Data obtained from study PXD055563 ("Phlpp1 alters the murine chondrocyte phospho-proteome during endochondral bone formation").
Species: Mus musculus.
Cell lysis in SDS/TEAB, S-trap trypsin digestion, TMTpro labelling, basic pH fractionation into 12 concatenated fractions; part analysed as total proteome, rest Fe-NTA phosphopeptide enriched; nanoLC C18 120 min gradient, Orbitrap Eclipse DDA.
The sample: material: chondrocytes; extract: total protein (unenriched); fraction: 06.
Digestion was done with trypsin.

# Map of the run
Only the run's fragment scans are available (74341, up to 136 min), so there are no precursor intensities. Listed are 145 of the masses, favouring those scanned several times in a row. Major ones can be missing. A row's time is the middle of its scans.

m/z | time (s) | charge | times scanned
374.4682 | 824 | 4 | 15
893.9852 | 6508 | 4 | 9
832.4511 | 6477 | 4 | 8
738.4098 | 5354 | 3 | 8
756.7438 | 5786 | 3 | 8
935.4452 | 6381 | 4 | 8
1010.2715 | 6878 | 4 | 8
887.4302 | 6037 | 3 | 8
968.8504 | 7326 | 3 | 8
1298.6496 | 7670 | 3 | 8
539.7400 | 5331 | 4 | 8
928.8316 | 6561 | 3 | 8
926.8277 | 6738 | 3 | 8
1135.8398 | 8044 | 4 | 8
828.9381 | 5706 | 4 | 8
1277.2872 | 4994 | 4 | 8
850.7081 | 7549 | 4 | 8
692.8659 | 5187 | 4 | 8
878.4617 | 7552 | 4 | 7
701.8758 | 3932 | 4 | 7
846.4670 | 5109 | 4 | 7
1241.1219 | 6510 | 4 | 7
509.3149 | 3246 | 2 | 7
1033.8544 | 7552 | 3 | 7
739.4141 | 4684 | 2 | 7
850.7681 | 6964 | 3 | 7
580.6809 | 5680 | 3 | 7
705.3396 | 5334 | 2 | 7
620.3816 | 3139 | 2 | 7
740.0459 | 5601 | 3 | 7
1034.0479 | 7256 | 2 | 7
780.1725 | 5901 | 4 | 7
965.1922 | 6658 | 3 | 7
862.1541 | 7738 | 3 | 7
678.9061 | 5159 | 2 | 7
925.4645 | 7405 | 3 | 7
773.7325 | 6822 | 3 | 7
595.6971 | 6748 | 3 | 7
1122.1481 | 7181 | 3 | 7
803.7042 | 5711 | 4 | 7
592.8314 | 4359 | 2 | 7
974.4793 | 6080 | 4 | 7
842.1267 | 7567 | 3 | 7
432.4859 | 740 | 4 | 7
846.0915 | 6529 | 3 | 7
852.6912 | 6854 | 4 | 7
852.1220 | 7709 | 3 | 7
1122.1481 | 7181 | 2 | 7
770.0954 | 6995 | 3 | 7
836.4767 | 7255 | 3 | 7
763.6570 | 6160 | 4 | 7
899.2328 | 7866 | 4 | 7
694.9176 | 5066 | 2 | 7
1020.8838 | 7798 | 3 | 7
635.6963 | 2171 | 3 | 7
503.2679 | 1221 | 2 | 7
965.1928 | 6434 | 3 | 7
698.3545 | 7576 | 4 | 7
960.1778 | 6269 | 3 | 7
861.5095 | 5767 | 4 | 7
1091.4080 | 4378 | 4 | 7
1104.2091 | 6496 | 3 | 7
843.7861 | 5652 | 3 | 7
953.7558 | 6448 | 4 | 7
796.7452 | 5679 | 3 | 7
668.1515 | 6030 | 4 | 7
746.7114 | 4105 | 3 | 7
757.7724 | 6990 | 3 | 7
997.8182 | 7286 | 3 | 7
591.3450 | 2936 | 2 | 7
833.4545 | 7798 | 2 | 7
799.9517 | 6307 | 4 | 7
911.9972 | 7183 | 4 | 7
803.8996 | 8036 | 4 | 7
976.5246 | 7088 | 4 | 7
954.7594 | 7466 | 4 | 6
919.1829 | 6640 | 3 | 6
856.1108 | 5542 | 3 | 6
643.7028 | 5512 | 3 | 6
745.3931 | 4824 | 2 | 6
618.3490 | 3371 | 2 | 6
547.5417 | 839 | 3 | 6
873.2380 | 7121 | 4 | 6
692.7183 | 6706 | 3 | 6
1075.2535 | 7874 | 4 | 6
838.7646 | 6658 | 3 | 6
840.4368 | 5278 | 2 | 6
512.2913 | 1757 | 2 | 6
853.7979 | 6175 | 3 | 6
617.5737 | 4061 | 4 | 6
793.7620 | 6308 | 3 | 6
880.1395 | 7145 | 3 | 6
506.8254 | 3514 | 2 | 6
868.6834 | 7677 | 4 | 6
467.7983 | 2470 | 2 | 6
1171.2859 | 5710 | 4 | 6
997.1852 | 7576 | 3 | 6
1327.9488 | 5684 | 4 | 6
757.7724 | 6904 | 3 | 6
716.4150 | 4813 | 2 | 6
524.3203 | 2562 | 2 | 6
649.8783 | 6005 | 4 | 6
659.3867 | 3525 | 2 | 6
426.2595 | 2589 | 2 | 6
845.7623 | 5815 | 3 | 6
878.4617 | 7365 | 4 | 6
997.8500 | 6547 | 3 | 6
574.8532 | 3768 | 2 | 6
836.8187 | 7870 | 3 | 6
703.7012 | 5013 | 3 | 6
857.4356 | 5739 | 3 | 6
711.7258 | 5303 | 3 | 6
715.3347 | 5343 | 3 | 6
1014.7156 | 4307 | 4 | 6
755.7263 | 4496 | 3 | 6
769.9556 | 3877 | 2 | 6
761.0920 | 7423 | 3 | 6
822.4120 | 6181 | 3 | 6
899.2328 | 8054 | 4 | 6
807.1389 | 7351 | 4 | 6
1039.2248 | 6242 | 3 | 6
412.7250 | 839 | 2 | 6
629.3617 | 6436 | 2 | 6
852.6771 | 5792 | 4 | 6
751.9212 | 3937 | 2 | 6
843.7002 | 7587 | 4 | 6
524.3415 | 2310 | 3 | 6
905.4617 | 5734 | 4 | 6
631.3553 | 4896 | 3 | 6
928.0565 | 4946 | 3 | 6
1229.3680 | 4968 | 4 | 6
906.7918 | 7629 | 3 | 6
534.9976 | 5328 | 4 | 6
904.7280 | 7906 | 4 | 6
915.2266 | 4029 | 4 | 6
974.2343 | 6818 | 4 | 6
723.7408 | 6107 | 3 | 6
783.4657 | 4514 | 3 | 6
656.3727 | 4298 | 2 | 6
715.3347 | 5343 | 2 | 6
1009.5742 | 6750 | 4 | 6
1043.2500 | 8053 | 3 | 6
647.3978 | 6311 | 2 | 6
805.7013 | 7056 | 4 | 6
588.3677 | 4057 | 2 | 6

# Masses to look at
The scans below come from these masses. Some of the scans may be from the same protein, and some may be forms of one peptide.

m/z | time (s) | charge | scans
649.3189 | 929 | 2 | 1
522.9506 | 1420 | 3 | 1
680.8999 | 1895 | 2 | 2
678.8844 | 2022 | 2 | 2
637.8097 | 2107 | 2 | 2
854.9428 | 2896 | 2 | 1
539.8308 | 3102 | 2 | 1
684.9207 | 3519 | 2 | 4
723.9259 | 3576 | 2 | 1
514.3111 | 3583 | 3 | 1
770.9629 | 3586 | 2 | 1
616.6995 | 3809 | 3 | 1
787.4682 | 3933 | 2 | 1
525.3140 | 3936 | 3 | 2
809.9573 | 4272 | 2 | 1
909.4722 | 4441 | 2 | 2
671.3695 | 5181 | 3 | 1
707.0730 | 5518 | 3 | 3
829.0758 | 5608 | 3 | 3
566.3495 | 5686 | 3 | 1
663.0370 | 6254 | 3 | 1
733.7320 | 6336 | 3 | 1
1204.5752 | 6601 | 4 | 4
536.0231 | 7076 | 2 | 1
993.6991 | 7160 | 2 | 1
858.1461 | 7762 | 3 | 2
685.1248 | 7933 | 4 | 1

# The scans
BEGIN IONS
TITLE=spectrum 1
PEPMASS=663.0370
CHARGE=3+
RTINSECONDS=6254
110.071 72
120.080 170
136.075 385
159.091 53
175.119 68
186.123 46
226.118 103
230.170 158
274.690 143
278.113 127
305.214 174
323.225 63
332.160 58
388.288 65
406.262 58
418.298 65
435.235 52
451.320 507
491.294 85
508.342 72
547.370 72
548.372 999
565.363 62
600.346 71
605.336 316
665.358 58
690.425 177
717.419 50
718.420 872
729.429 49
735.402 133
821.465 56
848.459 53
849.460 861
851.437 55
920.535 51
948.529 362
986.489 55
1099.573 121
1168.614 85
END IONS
Peptide: (tmtpro)-WGGIMVYNVDPK(tmtpro)
P(correct): 0.99
Marked peaks: Y immonium at 136.075; W immonium at 159.091; y2++ at 274.690; internal-YN at 278.113; tag ion at 305.214; y1 at 451.320; b1 at 491.294; y2 at 548.372; b3 at 605.336; a4 at 690.425; b4 at 718.420; a5 at 821.465; b5 at 849.460; a6 at 920.535; b6 at 948.529

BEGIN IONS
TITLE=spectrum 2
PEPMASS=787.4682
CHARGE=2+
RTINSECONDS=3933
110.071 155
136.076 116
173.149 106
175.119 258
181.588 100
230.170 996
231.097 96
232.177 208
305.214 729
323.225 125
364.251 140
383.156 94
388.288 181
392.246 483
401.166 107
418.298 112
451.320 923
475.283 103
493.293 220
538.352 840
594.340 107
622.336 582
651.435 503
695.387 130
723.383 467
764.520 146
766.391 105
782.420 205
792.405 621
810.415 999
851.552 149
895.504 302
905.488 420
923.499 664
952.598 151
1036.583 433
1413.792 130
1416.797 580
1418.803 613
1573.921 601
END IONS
Peptide: (tmtpro)-STETSIISK(tmtpro)
P(correct): 0.99
Marked peaks: internal-TE at 231.097; tag ion at 305.214; a1 at 364.251; b1 at 392.246; y1 at 451.320; b2-H2O at 475.283; b2 at 493.293; y2 at 538.352; a3 at 594.340; b3 at 622.336; y3 at 651.435; a4 at 695.387; b4 at 723.383; y4 at 764.520; a5 at 782.420; b5-H2O at 792.405; b5 at 810.415; y5 at 851.552; a6 at 895.504; b6-H2O at 905.488; b6 at 923.499; y6 at 952.598; b7 at 1036.583; precursor at 1573.921

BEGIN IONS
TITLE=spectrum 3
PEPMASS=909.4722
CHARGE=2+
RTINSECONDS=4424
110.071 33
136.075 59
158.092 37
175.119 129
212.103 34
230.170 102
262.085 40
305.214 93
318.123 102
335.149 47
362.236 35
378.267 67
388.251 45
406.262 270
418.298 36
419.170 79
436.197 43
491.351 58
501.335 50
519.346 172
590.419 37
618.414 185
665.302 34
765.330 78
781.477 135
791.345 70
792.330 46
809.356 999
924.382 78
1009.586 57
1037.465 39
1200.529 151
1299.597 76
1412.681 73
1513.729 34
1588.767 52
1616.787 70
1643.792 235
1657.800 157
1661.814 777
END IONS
Peptide: (tmtpro)-TIVYLDGSTQTC(cam)R
P(correct): 0.99
Marked peaks: Y immonium at 136.075; y1-NH3 at 158.092; y1 at 175.119; internal-TC(cam) at 262.085; tag ion at 305.214; y2-NH3 at 318.123; y2 at 335.149; a1 at 378.267; b1 at 406.262; y3-NH3 at 419.170; y3 at 436.197; a2 at 491.351; b2-H2O at 501.335; b2 at 519.346; a3 at 590.419; b3 at 618.414; y5 at 665.302; b4 at 781.477; y7-H2O at 791.345; y7-NH3 at 792.330; y7 at 809.356; y8 at 924.382; b6 at 1009.586; y9 at 1037.465; y10 at 1200.529; y11 at 1299.597; y12 at 1412.681

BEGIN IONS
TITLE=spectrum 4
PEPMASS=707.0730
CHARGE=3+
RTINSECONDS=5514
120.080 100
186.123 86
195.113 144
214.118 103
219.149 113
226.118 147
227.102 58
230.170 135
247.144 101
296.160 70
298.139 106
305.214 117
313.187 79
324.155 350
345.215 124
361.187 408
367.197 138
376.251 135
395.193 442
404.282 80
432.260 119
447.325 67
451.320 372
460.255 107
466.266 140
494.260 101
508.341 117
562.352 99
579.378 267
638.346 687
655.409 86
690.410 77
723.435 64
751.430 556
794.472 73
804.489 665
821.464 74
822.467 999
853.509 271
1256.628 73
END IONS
Peptide: (tmtpro)-AFDLAPPEAVPQQK(tmtpro)
P(correct): 0.99
Marked peaks: F immonium at 120.080; internal-PP at 195.113; internal-PQ at 226.118; internal-PE at 227.102; internal-PEA at 298.139; tag ion at 305.214; internal-PPE at 324.155; b1 at 376.251; internal-APPE at 395.193; y1 at 451.320; internal-PPEAV at 494.260; y2-NH3 at 562.352; y2 at 579.378; b3 at 638.346; y3-NH3 at 690.410; a4 at 723.435; b4 at 751.430; a5 at 794.472; y4 at 804.489; b5 at 822.467

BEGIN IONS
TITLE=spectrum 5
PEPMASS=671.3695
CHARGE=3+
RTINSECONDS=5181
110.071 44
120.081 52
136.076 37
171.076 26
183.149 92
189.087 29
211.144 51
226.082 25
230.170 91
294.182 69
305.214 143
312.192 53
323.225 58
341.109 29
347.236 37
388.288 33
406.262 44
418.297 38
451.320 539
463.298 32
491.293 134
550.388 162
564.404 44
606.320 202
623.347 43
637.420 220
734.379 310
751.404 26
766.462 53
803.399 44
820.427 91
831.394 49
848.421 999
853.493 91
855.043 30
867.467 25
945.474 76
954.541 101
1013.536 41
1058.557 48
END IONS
Peptide: (tmtpro)-WDQNPLTSESVK(tmtpro)
P(correct): 0.99
Marked peaks: internal-TS-H2O at 171.076; internal-PL-CO at 183.149; internal-TS at 189.087; internal-PL at 211.144; internal-PLT-H2O at 294.182; tag ion at 305.214; internal-PLT at 312.192; y1 at 451.320; a1 at 463.298; b1 at 491.293; y2 at 550.388; b2 at 606.320; y3 at 637.420; b3 at 734.379; y4 at 766.462; a4 at 820.427; b4-NH3 at 831.394; b4 at 848.421; y5 at 853.493; b5 at 945.474; y6 at 954.541; b6 at 1058.557

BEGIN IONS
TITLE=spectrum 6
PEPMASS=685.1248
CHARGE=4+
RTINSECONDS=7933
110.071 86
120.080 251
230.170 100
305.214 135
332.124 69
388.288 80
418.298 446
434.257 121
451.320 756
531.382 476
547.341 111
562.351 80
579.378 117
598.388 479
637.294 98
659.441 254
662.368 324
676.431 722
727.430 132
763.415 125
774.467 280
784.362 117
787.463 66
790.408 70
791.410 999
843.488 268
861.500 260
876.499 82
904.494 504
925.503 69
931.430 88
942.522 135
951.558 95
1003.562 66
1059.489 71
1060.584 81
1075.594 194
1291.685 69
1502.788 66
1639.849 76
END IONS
Peptide: (tmtpro)-ELDELVGAIEEHFFQPQK(tmtpro)
P(correct): 0.99
Marked peaks: H immonium at 110.071; F immonium at 120.080; tag ion at 305.214; b1 at 434.257; y1 at 451.320; b2 at 547.341; y2-NH3 at 562.351; y2 at 579.378; b3 at 662.368; y3 at 676.431; a4 at 763.415; y4-NH3 at 787.463; b4 at 791.410; a5 at 876.499; b5 at 904.494; y5 at 951.558; b6 at 1003.562; b7 at 1060.584; b11 at 1502.788; b12 at 1639.849

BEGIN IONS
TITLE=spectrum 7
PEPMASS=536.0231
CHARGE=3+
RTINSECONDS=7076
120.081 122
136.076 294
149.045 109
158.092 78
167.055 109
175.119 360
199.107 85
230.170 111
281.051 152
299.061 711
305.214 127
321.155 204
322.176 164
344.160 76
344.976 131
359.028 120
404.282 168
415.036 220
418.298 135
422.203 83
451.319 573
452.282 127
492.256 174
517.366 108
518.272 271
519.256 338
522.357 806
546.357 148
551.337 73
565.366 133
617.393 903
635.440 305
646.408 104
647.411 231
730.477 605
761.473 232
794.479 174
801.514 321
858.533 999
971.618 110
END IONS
Peptide: (tmtpro)-LAGALAGLIAK(tmtpro)
P(correct): 0.99
Marked peaks: tag ion at 305.214; b1 at 418.298; y1 at 451.319; y2 at 522.357; b3 at 546.357; b4 at 617.393; y3 at 635.440; b5 at 730.477; b6 at 801.514; b7 at 858.533; b8 at 971.618

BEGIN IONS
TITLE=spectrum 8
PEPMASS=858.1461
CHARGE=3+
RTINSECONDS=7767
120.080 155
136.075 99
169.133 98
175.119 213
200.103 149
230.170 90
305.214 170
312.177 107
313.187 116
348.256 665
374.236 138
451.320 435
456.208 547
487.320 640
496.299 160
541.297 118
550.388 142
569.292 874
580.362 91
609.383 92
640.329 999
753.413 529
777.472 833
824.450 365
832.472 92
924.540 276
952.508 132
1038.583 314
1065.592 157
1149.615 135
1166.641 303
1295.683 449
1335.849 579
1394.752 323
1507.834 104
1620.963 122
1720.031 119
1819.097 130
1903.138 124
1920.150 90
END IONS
Peptide: (tmtpro)-C(triox)IALAQLLVEQNFPAIAIHR
P(correct): 0.90
Marked peaks: F immonium at 120.080; y1 at 175.119; internal-AQ at 200.103; tag ion at 305.214; y2 at 312.177; internal-LAQ at 313.187; b1 at 456.208; y4 at 496.299; a2 at 541.297; b2 at 569.292; y5 at 609.383; b3 at 640.329; b4 at 753.413; y7 at 777.472; b5 at 824.450; y8 at 924.540; b6 at 952.508; y9 at 1038.583; b7 at 1065.592; y10-NH3 at 1149.615; y10 at 1166.641; y11 at 1295.683; y12 at 1394.752; y13 at 1507.834

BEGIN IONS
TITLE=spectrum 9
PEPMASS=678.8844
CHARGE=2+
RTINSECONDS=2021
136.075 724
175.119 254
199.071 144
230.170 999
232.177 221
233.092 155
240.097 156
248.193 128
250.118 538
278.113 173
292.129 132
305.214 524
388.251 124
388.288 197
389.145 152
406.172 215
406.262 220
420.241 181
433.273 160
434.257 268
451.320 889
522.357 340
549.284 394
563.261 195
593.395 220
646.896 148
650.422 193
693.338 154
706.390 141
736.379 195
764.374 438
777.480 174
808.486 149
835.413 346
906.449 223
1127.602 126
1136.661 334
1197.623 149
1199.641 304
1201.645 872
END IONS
Peptide: (tmtpro)-EDSGAAAK(tmtpro)
P(correct): 0.99
Marked peaks: tag ion at 305.214; a1 at 406.262; b1 at 434.257; y1 at 451.320; y2 at 522.357; b2 at 549.284; y3 at 593.395; b4 at 693.338; a5 at 736.379; b5 at 764.374; y6 at 808.486; b6 at 835.413; b7 at 906.449

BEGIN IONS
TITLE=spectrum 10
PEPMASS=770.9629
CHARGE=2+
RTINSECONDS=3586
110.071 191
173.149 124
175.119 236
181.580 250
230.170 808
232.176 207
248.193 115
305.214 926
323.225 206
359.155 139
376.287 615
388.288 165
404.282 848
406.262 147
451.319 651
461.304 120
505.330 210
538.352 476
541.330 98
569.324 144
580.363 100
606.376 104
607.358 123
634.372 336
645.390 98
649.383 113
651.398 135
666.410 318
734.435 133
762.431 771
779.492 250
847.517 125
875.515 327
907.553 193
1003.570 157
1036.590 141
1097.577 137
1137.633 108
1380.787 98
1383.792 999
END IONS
Peptide: (tmtpro)-VTEQLQSK(tmtpro)
P(correct): 0.99
Marked peaks: tag ion at 305.214; internal-TEQ at 359.155; a1 at 376.287; b1 at 404.282; y1 at 451.319; b2 at 505.330; y2 at 538.352; y7++ at 569.324; a3 at 606.376; b3 at 634.372; y3-NH3 at 649.383; y3 at 666.410; a4 at 734.435; b4 at 762.431; y4 at 779.492; a5 at 847.517; b5 at 875.515; y5 at 907.553; b6 at 1003.570; y6 at 1036.590; y7 at 1137.633

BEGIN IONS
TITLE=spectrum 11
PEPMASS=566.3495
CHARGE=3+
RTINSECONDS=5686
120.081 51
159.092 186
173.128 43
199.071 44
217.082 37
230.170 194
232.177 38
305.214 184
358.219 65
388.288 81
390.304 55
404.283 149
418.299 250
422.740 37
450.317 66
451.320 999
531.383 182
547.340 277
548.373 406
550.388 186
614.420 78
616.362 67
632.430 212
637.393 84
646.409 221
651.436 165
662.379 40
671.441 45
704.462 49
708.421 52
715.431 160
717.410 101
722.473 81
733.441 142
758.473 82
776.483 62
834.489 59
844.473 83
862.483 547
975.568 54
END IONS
Peptide: (tmtpro)-LEVSELATVK(tmtpro)
P(correct): 0.99
Marked peaks: internal-SE-H2O at 199.071; internal-SE at 217.082; tag ion at 305.214; a1 at 390.304; b1 at 418.299; y1 at 451.320; b2 at 547.340; y2 at 550.388; b3 at 646.409; y3 at 651.436; y4-H2O at 704.462; b4-H2O at 715.431; y4 at 722.473; b4 at 733.441; a5 at 834.489; b5-H2O at 844.473; b5 at 862.483; b6 at 975.568

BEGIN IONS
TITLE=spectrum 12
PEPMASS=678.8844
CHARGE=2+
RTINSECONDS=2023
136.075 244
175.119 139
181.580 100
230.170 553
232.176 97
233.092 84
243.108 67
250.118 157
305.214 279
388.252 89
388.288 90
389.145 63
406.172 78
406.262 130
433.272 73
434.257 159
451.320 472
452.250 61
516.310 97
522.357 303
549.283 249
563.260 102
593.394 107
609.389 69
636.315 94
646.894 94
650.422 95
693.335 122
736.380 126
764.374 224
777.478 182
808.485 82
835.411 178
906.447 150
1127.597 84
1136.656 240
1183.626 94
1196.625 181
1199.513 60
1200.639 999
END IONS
Same precursor as scan 9 and at about the same time. Recurring here: scan 9's b4, b5, b6, b7, y1, y2, y3 and y6.
Peptide: (tmtpro)-EDSGAAAK(tmtpro)
P(correct): 0.99
Marked peaks: tag ion at 305.214; a1 at 406.262; b1 at 434.257; y1 at 451.320; y2 at 522.357; b2 at 549.283; y3 at 593.394; b3 at 636.315; b4 at 693.335; a5 at 736.380; b5 at 764.374; y6 at 808.485; b6 at 835.411; b7 at 906.447

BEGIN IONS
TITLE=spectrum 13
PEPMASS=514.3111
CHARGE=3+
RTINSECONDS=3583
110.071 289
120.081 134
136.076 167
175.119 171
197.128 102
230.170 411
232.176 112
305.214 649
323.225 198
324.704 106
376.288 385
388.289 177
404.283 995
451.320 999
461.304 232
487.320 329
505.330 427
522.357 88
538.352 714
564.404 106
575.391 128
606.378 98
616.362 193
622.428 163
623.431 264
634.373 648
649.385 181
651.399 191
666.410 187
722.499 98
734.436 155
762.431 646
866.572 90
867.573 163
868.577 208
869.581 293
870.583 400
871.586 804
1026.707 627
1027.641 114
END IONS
Same neutral mass as scan 10, at another charge and at about the same time. The peaks in common include scan 10's b1, b2, b3, b4, y1, y2 and y3.
Peptide: (tmtpro)-VTEQLQSK(tmtpro)
P(correct): 0.99
Marked peaks: tag ion at 305.214; y3-H2O++ at 324.704; a1 at 376.288; b1 at 404.283; y1 at 451.320; b2-H2O at 487.320; b2 at 505.330; y2 at 538.352; a3 at 606.378; b3-H2O at 616.362; b3 at 634.373; y3-NH3 at 649.385; y3 at 666.410; a4 at 734.436; b4 at 762.431

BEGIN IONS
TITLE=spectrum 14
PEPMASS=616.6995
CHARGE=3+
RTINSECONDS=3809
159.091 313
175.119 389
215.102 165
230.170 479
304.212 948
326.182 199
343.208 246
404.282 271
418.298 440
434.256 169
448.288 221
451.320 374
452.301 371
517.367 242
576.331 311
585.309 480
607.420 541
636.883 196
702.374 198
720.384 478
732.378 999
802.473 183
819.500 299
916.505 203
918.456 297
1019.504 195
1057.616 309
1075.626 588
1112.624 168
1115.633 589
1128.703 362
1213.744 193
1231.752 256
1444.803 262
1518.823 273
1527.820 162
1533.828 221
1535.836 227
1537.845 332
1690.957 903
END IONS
Peptide: (tmtpro)-VGDGSPVLPDK(tmtpro)R
P(correct): 0.99
Marked peaks: y1 at 175.119; y2++ at 304.212; b1 at 404.282; b3 at 576.331; y2 at 607.420; y9++ at 636.883; b5-H2O at 702.374; b5 at 720.384; y4-NH3 at 802.473; y4 at 819.500; b7 at 916.505; y7 at 1128.703; y11 at 1444.803

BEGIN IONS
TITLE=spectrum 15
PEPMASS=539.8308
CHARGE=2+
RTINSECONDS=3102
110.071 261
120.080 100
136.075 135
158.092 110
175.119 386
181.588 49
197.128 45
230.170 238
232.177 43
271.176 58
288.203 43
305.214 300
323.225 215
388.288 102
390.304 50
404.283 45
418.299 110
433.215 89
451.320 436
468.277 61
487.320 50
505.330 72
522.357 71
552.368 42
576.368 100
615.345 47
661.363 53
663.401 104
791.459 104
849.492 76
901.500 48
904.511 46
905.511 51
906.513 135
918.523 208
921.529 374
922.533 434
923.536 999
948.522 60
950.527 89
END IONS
Peptide: (tmtpro)-LSASQIR
P(correct): 0.99
Marked peaks: y1-NH3 at 158.092; y1 at 175.119; y2-NH3 at 271.176; y2 at 288.203; tag ion at 305.214; a1 at 390.304; b1 at 418.299; b2-H2O at 487.320; b2 at 505.330; b3 at 576.368; y6 at 661.363; b4 at 663.401; b5 at 791.459

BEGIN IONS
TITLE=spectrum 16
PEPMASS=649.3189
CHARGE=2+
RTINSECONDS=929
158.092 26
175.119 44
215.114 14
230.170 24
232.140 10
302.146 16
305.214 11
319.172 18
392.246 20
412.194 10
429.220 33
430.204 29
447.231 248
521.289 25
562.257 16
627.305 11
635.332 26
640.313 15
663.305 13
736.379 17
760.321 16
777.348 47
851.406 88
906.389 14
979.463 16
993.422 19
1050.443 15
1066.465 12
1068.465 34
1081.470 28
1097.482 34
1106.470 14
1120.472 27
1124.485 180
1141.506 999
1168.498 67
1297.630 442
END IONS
Peptide: (tmtpro)-SENTDQSGR
P(correct): 0.99
Marked peaks: y1-NH3 at 158.092; y1 at 175.119; y2-NH3 at 215.114; y2 at 232.140; y3-NH3 at 302.146; tag ion at 305.214; y3 at 319.172; b1 at 392.246; y4-H2O at 429.220; y4-NH3 at 430.204; y4 at 447.231; b2 at 521.289; y5 at 562.257; b3 at 635.332; precursor-H2O++ at 640.313; y6 at 663.305; b4 at 736.379; y7-NH3 at 760.321; y7 at 777.348; b5 at 851.406; y8 at 906.389; b6 at 979.463; precursor at 1297.630

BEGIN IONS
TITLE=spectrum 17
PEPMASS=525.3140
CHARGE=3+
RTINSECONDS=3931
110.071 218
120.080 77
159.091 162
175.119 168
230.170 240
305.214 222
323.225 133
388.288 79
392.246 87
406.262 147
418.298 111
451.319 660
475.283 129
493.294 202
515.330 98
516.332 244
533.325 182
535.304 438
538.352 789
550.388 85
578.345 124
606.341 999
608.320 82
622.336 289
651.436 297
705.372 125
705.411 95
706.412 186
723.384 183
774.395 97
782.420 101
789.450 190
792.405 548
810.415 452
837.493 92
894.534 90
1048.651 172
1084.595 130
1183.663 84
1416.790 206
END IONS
The same neutral mass as scan 2, in a different charge state and at about the same time. Shared peaks include that scan's b1, b2, b3, b4, b5, y1, y2 and y3.
Peptide: (tmtpro)-STETSIISK(tmtpro)
P(correct): 0.99
Marked peaks: tag ion at 305.214; b1 at 392.246; y1 at 451.319; b2-H2O at 475.283; b2 at 493.294; y2 at 538.352; b3 at 622.336; y3 at 651.436; b4-H2O at 705.372; b4 at 723.384; a5 at 782.420; b5-H2O at 792.405; b5 at 810.415

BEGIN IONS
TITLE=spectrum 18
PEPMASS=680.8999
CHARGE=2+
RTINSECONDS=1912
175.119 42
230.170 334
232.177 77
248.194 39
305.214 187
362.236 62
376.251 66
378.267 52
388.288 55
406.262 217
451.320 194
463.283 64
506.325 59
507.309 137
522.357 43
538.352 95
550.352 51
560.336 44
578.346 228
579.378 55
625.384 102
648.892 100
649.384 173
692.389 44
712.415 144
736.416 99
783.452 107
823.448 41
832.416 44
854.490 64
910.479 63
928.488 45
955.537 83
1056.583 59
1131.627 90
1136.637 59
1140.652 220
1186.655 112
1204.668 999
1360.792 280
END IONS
Peptide: (tmtpro)-TTAASSSK(tmtpro)
P(correct): 0.99
Marked peaks: tag ion at 305.214; a1 at 378.267; b1 at 406.262; y1 at 451.320; b2 at 507.309; y2 at 538.352; a3 at 550.352; b3-H2O at 560.336; b3 at 578.346; y3 at 625.384; b4 at 649.384; y4 at 712.415; b5 at 736.416; y5 at 783.452; b6 at 823.448; y6 at 854.490; b7 at 910.479; y7 at 955.537; precursor at 1360.792

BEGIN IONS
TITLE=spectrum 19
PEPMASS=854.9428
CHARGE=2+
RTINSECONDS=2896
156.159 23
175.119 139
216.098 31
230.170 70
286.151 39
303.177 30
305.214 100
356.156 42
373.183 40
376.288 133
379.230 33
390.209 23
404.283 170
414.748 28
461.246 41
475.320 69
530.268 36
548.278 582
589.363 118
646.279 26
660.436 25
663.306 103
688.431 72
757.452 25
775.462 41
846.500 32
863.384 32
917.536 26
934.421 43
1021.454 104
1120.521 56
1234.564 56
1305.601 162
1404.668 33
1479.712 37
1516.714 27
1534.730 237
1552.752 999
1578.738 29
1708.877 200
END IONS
Peptide: (tmtpro)-VANVSAAEDSASQR
P(correct): 0.99
Marked peaks: y1 at 175.119; internal-SQ at 216.098; y2-NH3 at 286.151; y2 at 303.177; tag ion at 305.214; y3-NH3 at 373.183; a1 at 376.288; y3 at 390.209; b1 at 404.283; y4 at 461.246; b2 at 475.320; y5-H2O at 530.268; y5 at 548.278; b3 at 589.363; y6-NH3 at 646.279; a4 at 660.436; y6 at 663.306; b4 at 688.431; b5-H2O at 757.452; b5 at 775.462; b6 at 846.500; y8 at 863.384; b7 at 917.536; y9 at 934.421; y10 at 1021.454; y11 at 1120.521; y12 at 1234.564; y13 at 1305.601; precursor at 1708.877

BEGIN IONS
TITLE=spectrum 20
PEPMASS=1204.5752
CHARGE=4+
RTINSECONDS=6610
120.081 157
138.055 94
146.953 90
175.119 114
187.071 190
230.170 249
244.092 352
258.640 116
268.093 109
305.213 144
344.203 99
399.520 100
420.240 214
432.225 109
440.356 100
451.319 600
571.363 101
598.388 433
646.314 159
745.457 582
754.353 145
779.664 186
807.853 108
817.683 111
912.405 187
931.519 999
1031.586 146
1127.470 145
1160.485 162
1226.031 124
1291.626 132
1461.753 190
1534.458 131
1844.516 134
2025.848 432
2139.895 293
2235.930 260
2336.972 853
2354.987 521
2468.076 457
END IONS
Peptide: (tmtpro)-DYGPRPDADSESDNSDNNTIFVQGLGEGVSTDQVGEFFK(tmtpro)
P(correct): 0.90
Marked peaks: F immonium at 120.081; internal-DA at 187.071; internal-DQ at 244.092; tag ion at 305.213; b1 at 420.240; internal-FVQG at 432.225; y1 at 451.319; y2 at 598.388; b9++ at 646.314; y3 at 745.457; b11++ at 754.353; b14++ at 912.405; y5 at 931.519; b18++ at 1127.470; b20-NH3++ at 1226.031; b9 at 1291.626; y10 at 1461.753; b16 at 2025.848; b17 at 2139.895; b18-H2O at 2235.930; b19-H2O at 2336.972; b19 at 2354.987; b20 at 2468.076

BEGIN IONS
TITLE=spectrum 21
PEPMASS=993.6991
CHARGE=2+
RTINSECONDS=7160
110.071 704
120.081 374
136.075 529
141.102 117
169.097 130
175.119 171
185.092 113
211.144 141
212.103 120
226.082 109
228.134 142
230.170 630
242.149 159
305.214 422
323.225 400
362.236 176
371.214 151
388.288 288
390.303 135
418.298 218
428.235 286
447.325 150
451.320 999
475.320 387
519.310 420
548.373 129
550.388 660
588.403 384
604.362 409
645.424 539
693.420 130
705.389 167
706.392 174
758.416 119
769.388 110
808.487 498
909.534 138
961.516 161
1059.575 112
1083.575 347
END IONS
Peptide: none found

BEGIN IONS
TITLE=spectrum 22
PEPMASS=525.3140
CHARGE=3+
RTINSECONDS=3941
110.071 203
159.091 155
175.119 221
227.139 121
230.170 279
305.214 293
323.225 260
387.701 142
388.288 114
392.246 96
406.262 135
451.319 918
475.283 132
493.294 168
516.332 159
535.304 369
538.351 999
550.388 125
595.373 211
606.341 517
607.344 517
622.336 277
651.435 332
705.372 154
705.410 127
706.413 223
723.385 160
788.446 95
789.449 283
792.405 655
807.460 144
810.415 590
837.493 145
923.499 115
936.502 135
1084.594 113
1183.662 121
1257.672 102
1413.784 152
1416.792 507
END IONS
Same precursor as scan 17 and at about the same time. The peaks in common include that scan's b1, b2, b3, b4, b5, y1, y2 and y3.
Peptide: (tmtpro)-STETSIISK(tmtpro)
P(correct): 0.99
Marked peaks: tag ion at 305.214; b1 at 392.246; y1 at 451.319; b2-H2O at 475.283; b2 at 493.294; y2 at 538.351; b3 at 622.336; y3 at 651.435; b4-H2O at 705.372; b4 at 723.385; b5-H2O at 792.405; b5 at 810.415; b6 at 923.499

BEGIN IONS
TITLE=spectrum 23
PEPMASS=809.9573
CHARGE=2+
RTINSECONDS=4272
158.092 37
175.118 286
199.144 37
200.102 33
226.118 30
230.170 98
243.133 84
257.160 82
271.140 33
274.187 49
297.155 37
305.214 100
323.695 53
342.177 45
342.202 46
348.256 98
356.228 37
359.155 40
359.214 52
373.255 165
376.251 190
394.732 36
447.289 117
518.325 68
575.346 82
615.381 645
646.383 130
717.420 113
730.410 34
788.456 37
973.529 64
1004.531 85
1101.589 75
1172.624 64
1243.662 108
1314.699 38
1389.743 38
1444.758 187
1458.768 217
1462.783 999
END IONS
Peptide: (tmtpro)-AAAGAAATDLEVVR
P(correct): 0.99
Marked peaks: y1-NH3 at 158.092; y1 at 175.118; internal-VV at 199.144; internal-AAG at 200.102; internal-LE at 243.133; y2-NH3 at 257.160; internal-AAGA at 271.140; y2 at 274.187; tag ion at 305.214; internal-LEV at 342.202; a1 at 348.256; y3-NH3 at 356.228; internal-AATD at 359.155; y3 at 373.255; b1 at 376.251; b2 at 447.289; b3 at 518.325; b4 at 575.346; y5 at 615.381; b5 at 646.383; b6 at 717.420; y6 at 730.410; b7 at 788.456; y9 at 973.529; b9 at 1004.531; y11 at 1101.589; y12 at 1172.624; y13 at 1243.662

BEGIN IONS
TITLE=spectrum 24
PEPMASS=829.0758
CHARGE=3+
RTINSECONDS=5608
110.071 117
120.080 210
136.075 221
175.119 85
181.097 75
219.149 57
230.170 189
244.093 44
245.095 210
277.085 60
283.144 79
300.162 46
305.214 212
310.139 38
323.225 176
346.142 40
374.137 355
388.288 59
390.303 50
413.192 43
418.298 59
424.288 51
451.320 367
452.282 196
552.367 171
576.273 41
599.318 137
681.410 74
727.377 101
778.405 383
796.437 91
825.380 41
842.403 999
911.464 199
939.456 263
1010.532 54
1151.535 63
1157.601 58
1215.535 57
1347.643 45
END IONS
Peptide: (tmtpro)-FM(ox)QDPM(ox)EIFVDDETK(tmtpro)
P(correct): 0.99
Marked peaks: F immonium at 120.080; internal-QD at 244.093; internal-PM(ox) at 245.095; internal-M(ox)E at 277.085; tag ion at 305.214; internal-PM(ox)E at 374.137; a1 at 424.288; y1 at 451.320; b1 at 452.282; y2 at 552.367; b2 at 599.318; y3 at 681.410; b3 at 727.377; b4-CH4SO at 778.405; y4 at 796.437; b4-NH3 at 825.380; b4 at 842.403; y5 at 911.464; b5 at 939.456; y6 at 1010.532; b7-CH4SO at 1151.535; y7 at 1157.601; b7 at 1215.535

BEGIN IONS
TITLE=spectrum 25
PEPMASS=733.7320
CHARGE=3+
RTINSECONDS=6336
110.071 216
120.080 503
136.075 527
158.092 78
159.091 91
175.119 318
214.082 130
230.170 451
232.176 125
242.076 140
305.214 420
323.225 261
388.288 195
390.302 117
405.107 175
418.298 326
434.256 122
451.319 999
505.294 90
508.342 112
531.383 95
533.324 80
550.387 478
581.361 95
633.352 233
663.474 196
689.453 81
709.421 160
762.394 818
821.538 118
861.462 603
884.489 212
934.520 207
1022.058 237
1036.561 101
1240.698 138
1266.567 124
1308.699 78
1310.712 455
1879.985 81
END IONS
Peptide: (tmtpro)-EAQEVC(cam)EDLSALVK(tmtpro)
P(correct): 0.99
Marked peaks: tag ion at 305.214; internal-C(cam)ED at 405.107; b1 at 434.256; y1 at 451.319; b2 at 505.294; y2 at 550.387; b3 at 633.352; y3 at 663.474; b4 at 762.394; y5 at 821.538; b5 at 861.462

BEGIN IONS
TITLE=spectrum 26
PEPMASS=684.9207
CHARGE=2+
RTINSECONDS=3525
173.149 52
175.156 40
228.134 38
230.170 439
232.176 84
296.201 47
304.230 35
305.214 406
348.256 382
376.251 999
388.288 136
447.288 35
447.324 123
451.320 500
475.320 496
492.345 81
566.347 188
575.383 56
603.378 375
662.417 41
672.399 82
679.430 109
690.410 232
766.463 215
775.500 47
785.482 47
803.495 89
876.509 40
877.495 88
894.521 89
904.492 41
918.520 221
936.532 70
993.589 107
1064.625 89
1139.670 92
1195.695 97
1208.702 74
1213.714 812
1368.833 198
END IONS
Peptide: (tmtpro)-AVQSLDK(tmtpro)
P(correct): 0.99
Marked peaks: internal-VQ at 228.134; tag ion at 305.214; a1 at 348.256; b1 at 376.251; a2 at 447.324; y1 at 451.320; b2 at 475.320; y2 at 566.347; a3 at 575.383; b3 at 603.378; a4 at 662.417; b4-H2O at 672.399; y3 at 679.430; b4 at 690.410; y4 at 766.463; a5 at 775.500; b5-H2O at 785.482; b5 at 803.495; y5-H2O at 876.509; y5-NH3 at 877.495; y5 at 894.521; b6 at 918.520; y6 at 993.589; precursor at 1368.833

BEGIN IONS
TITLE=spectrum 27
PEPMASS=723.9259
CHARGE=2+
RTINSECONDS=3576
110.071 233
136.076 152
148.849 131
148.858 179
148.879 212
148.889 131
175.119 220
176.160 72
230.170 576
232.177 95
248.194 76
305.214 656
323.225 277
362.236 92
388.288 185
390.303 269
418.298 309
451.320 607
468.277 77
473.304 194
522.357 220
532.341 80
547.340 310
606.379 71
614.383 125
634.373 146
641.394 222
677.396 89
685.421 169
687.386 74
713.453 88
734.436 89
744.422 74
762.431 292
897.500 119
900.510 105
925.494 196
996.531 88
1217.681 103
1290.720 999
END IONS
Peptide: (tmtpro)-LESQYAK(tmtpro)
P(correct): 0.99
Marked peaks: Y immonium at 136.076; tag ion at 305.214; a1 at 390.303; b1 at 418.298; y1 at 451.320; y2 at 522.357; b2 at 547.340; a3 at 606.379; b3 at 634.373; y3 at 685.421; a4 at 734.436; b4-H2O at 744.422; b4 at 762.431; a5 at 897.500; y5 at 900.510; b5 at 925.494; b6 at 996.531

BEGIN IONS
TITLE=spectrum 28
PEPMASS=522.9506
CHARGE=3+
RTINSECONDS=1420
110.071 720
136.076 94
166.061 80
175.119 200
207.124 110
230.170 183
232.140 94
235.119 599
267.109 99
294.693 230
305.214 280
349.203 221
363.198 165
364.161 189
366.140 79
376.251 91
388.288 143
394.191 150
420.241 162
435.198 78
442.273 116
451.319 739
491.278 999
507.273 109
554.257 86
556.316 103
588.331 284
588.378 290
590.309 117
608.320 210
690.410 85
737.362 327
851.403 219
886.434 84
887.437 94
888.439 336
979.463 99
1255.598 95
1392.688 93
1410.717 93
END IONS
Peptide: (tmtpro)-DSTENQHK(tmtpro)
P(correct): 0.99
Marked peaks: H immonium at 110.071; y2++ at 294.693; tag ion at 305.214; b1 at 420.241; y1 at 451.319; b2 at 507.273; y2 at 588.378; b3-H2O at 590.309; b3 at 608.320; b4 at 737.362; b5 at 851.403; b6 at 979.463

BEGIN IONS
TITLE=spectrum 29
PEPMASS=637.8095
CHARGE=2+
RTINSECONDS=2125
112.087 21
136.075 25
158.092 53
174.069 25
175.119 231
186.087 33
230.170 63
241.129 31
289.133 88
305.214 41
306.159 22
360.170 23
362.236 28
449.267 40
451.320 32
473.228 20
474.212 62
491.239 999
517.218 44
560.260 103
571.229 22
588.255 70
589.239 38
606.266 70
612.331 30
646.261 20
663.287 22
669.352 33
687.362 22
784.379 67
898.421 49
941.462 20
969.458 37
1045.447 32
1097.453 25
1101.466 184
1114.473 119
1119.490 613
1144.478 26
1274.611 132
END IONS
Peptide: (tmtpro)-GSYGN(deam)GGAMR
P(correct): 0.99
Marked peaks: R-NH3 immonium at 112.087; Y immonium at 136.075; y1-NH3 at 158.092; y1 at 175.119; internal-GGA at 186.087; y2-NH3 at 289.133; tag ion at 305.214; y2 at 306.159; y3-NH3 at 360.170; b1 at 362.236; b2 at 449.267; y5-NH3 at 474.212; y5 at 491.239; y6-NH3 at 589.239; y6 at 606.266; b3 at 612.331; y7-NH3 at 646.261; y7 at 663.287; b4 at 669.352; b5 at 784.379; b7 at 898.421; a8 at 941.462; b8 at 969.458; precursor at 1274.611

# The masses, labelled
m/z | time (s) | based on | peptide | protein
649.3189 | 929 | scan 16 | (tmtpro)-SENTDQSGR | Usp8
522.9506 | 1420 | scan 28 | (tmtpro)-DSTENQHK(tmtpro) | Usp8
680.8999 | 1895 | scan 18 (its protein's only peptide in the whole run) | (tmtpro)-TTAASSSK(tmtpro) | Fnbp4 (rests on one peptide)
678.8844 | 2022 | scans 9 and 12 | (tmtpro)-EDSGAAAK(tmtpro) | Usp8
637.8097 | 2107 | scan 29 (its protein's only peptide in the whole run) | (tmtpro)-GSYGN(deam)GGAMR | Adprs (rests on one peptide)
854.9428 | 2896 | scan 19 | (tmtpro)-VANVSAAEDSASQR | Ddx56
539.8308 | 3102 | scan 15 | (tmtpro)-LSASQIR | Usp8
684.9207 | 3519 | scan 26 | (tmtpro)-AVQSLDK(tmtpro) | Arpc5
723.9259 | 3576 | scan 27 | (tmtpro)-LESQYAK(tmtpro) | Dst
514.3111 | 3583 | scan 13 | (tmtpro)-VTEQLQSK(tmtpro) | Dst
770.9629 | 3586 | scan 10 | (tmtpro)-VTEQLQSK(tmtpro) | Dst
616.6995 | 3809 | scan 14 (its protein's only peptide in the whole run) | (tmtpro)-VGDGSPVLPDK(tmtpro)R | Arl6ip6 (rests on one peptide)
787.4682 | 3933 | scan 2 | (tmtpro)-STETSIISK(tmtpro) | Atrx
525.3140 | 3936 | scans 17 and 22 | (tmtpro)-STETSIISK(tmtpro) | Atrx
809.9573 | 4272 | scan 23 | (tmtpro)-AAAGAAATDLEVVR | Pigs
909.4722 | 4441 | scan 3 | (tmtpro)-TIVYLDGSTQTC(cam)R | Nt5e
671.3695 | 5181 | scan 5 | (tmtpro)-WDQNPLTSESVK(tmtpro) | Pgm2
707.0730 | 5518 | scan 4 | (tmtpro)-AFDLAPPEAVPQQK(tmtpro) | Pgm2
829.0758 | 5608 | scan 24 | (tmtpro)-FM(ox)QDPM(ox)EIFVDDETK(tmtpro) | Ddx39b
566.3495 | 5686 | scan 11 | (tmtpro)-LEVSELATVK(tmtpro) | Atrx
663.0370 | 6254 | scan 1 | (tmtpro)-WGGIMVYNVDPK(tmtpro) | Pigs
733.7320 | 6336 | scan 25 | (tmtpro)-EAQEVC(cam)EDLSALVK(tmtpro) | Dst
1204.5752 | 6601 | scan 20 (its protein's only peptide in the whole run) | (tmtpro)-DYGPRPDADSESDNSDNNTIFVQGLGEGVSTDQVGEFFK(tmtpro) | Taf15 (rests on one peptide)
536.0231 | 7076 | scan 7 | (tmtpro)-LAGALAGLIAK(tmtpro) | Dst
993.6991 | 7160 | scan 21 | not assigned | -
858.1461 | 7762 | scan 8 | (tmtpro)-C(triox)IALAQLLVEQNFPAIAIHR | Ddx39b
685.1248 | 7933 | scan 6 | (tmtpro)-ELDELVGAIEEHFFQPQK(tmtpro) | Pgm2

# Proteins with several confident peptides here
- Scans 1 and 23: 2 peptides of GPI-anchor transamidase component PIGS (Pigs, Q6PD26). These scans cover residues 2-15 and 356-367 of its 555 residues.
- Scans 2, 11, 17 and 22: 2 peptides of Transcriptional regulator ATRX (Atrx, Q61687). These scans cover residues 779-787 and 1636-1645 of its 2476 residues.
- Scans 4, 5 and 6: 3 peptides of Phosphopentomutase (Pgm2, Q7TSV4). These scans cover residues 33-44, 277-290 and 595-612 of its 620 residues.
- Scans 7, 10, 13, 25 and 27: 4 peptides of Dystonin (Dst, Q91ZU6). These scans cover residues 680-686, 4726-4739, 4977-4984 and 6848-6858 of its 7393 residues.
- Scans 8 and 24: 2 peptides of Spliceosome RNA helicase Ddx39b (Ddx39b, Q9Z1N5). These scans cover residues 242-256 and 300-319 of its 428 residues.
- Scans 9, 12, 15, 16 and 28: 4 peptides of Ubiquitin carboxyl-terminal hydrolase 8 (Usp8, Q80U87). These scans cover residues 144-151, 425-433, 507-514 and 719-725 of its 1080 residues.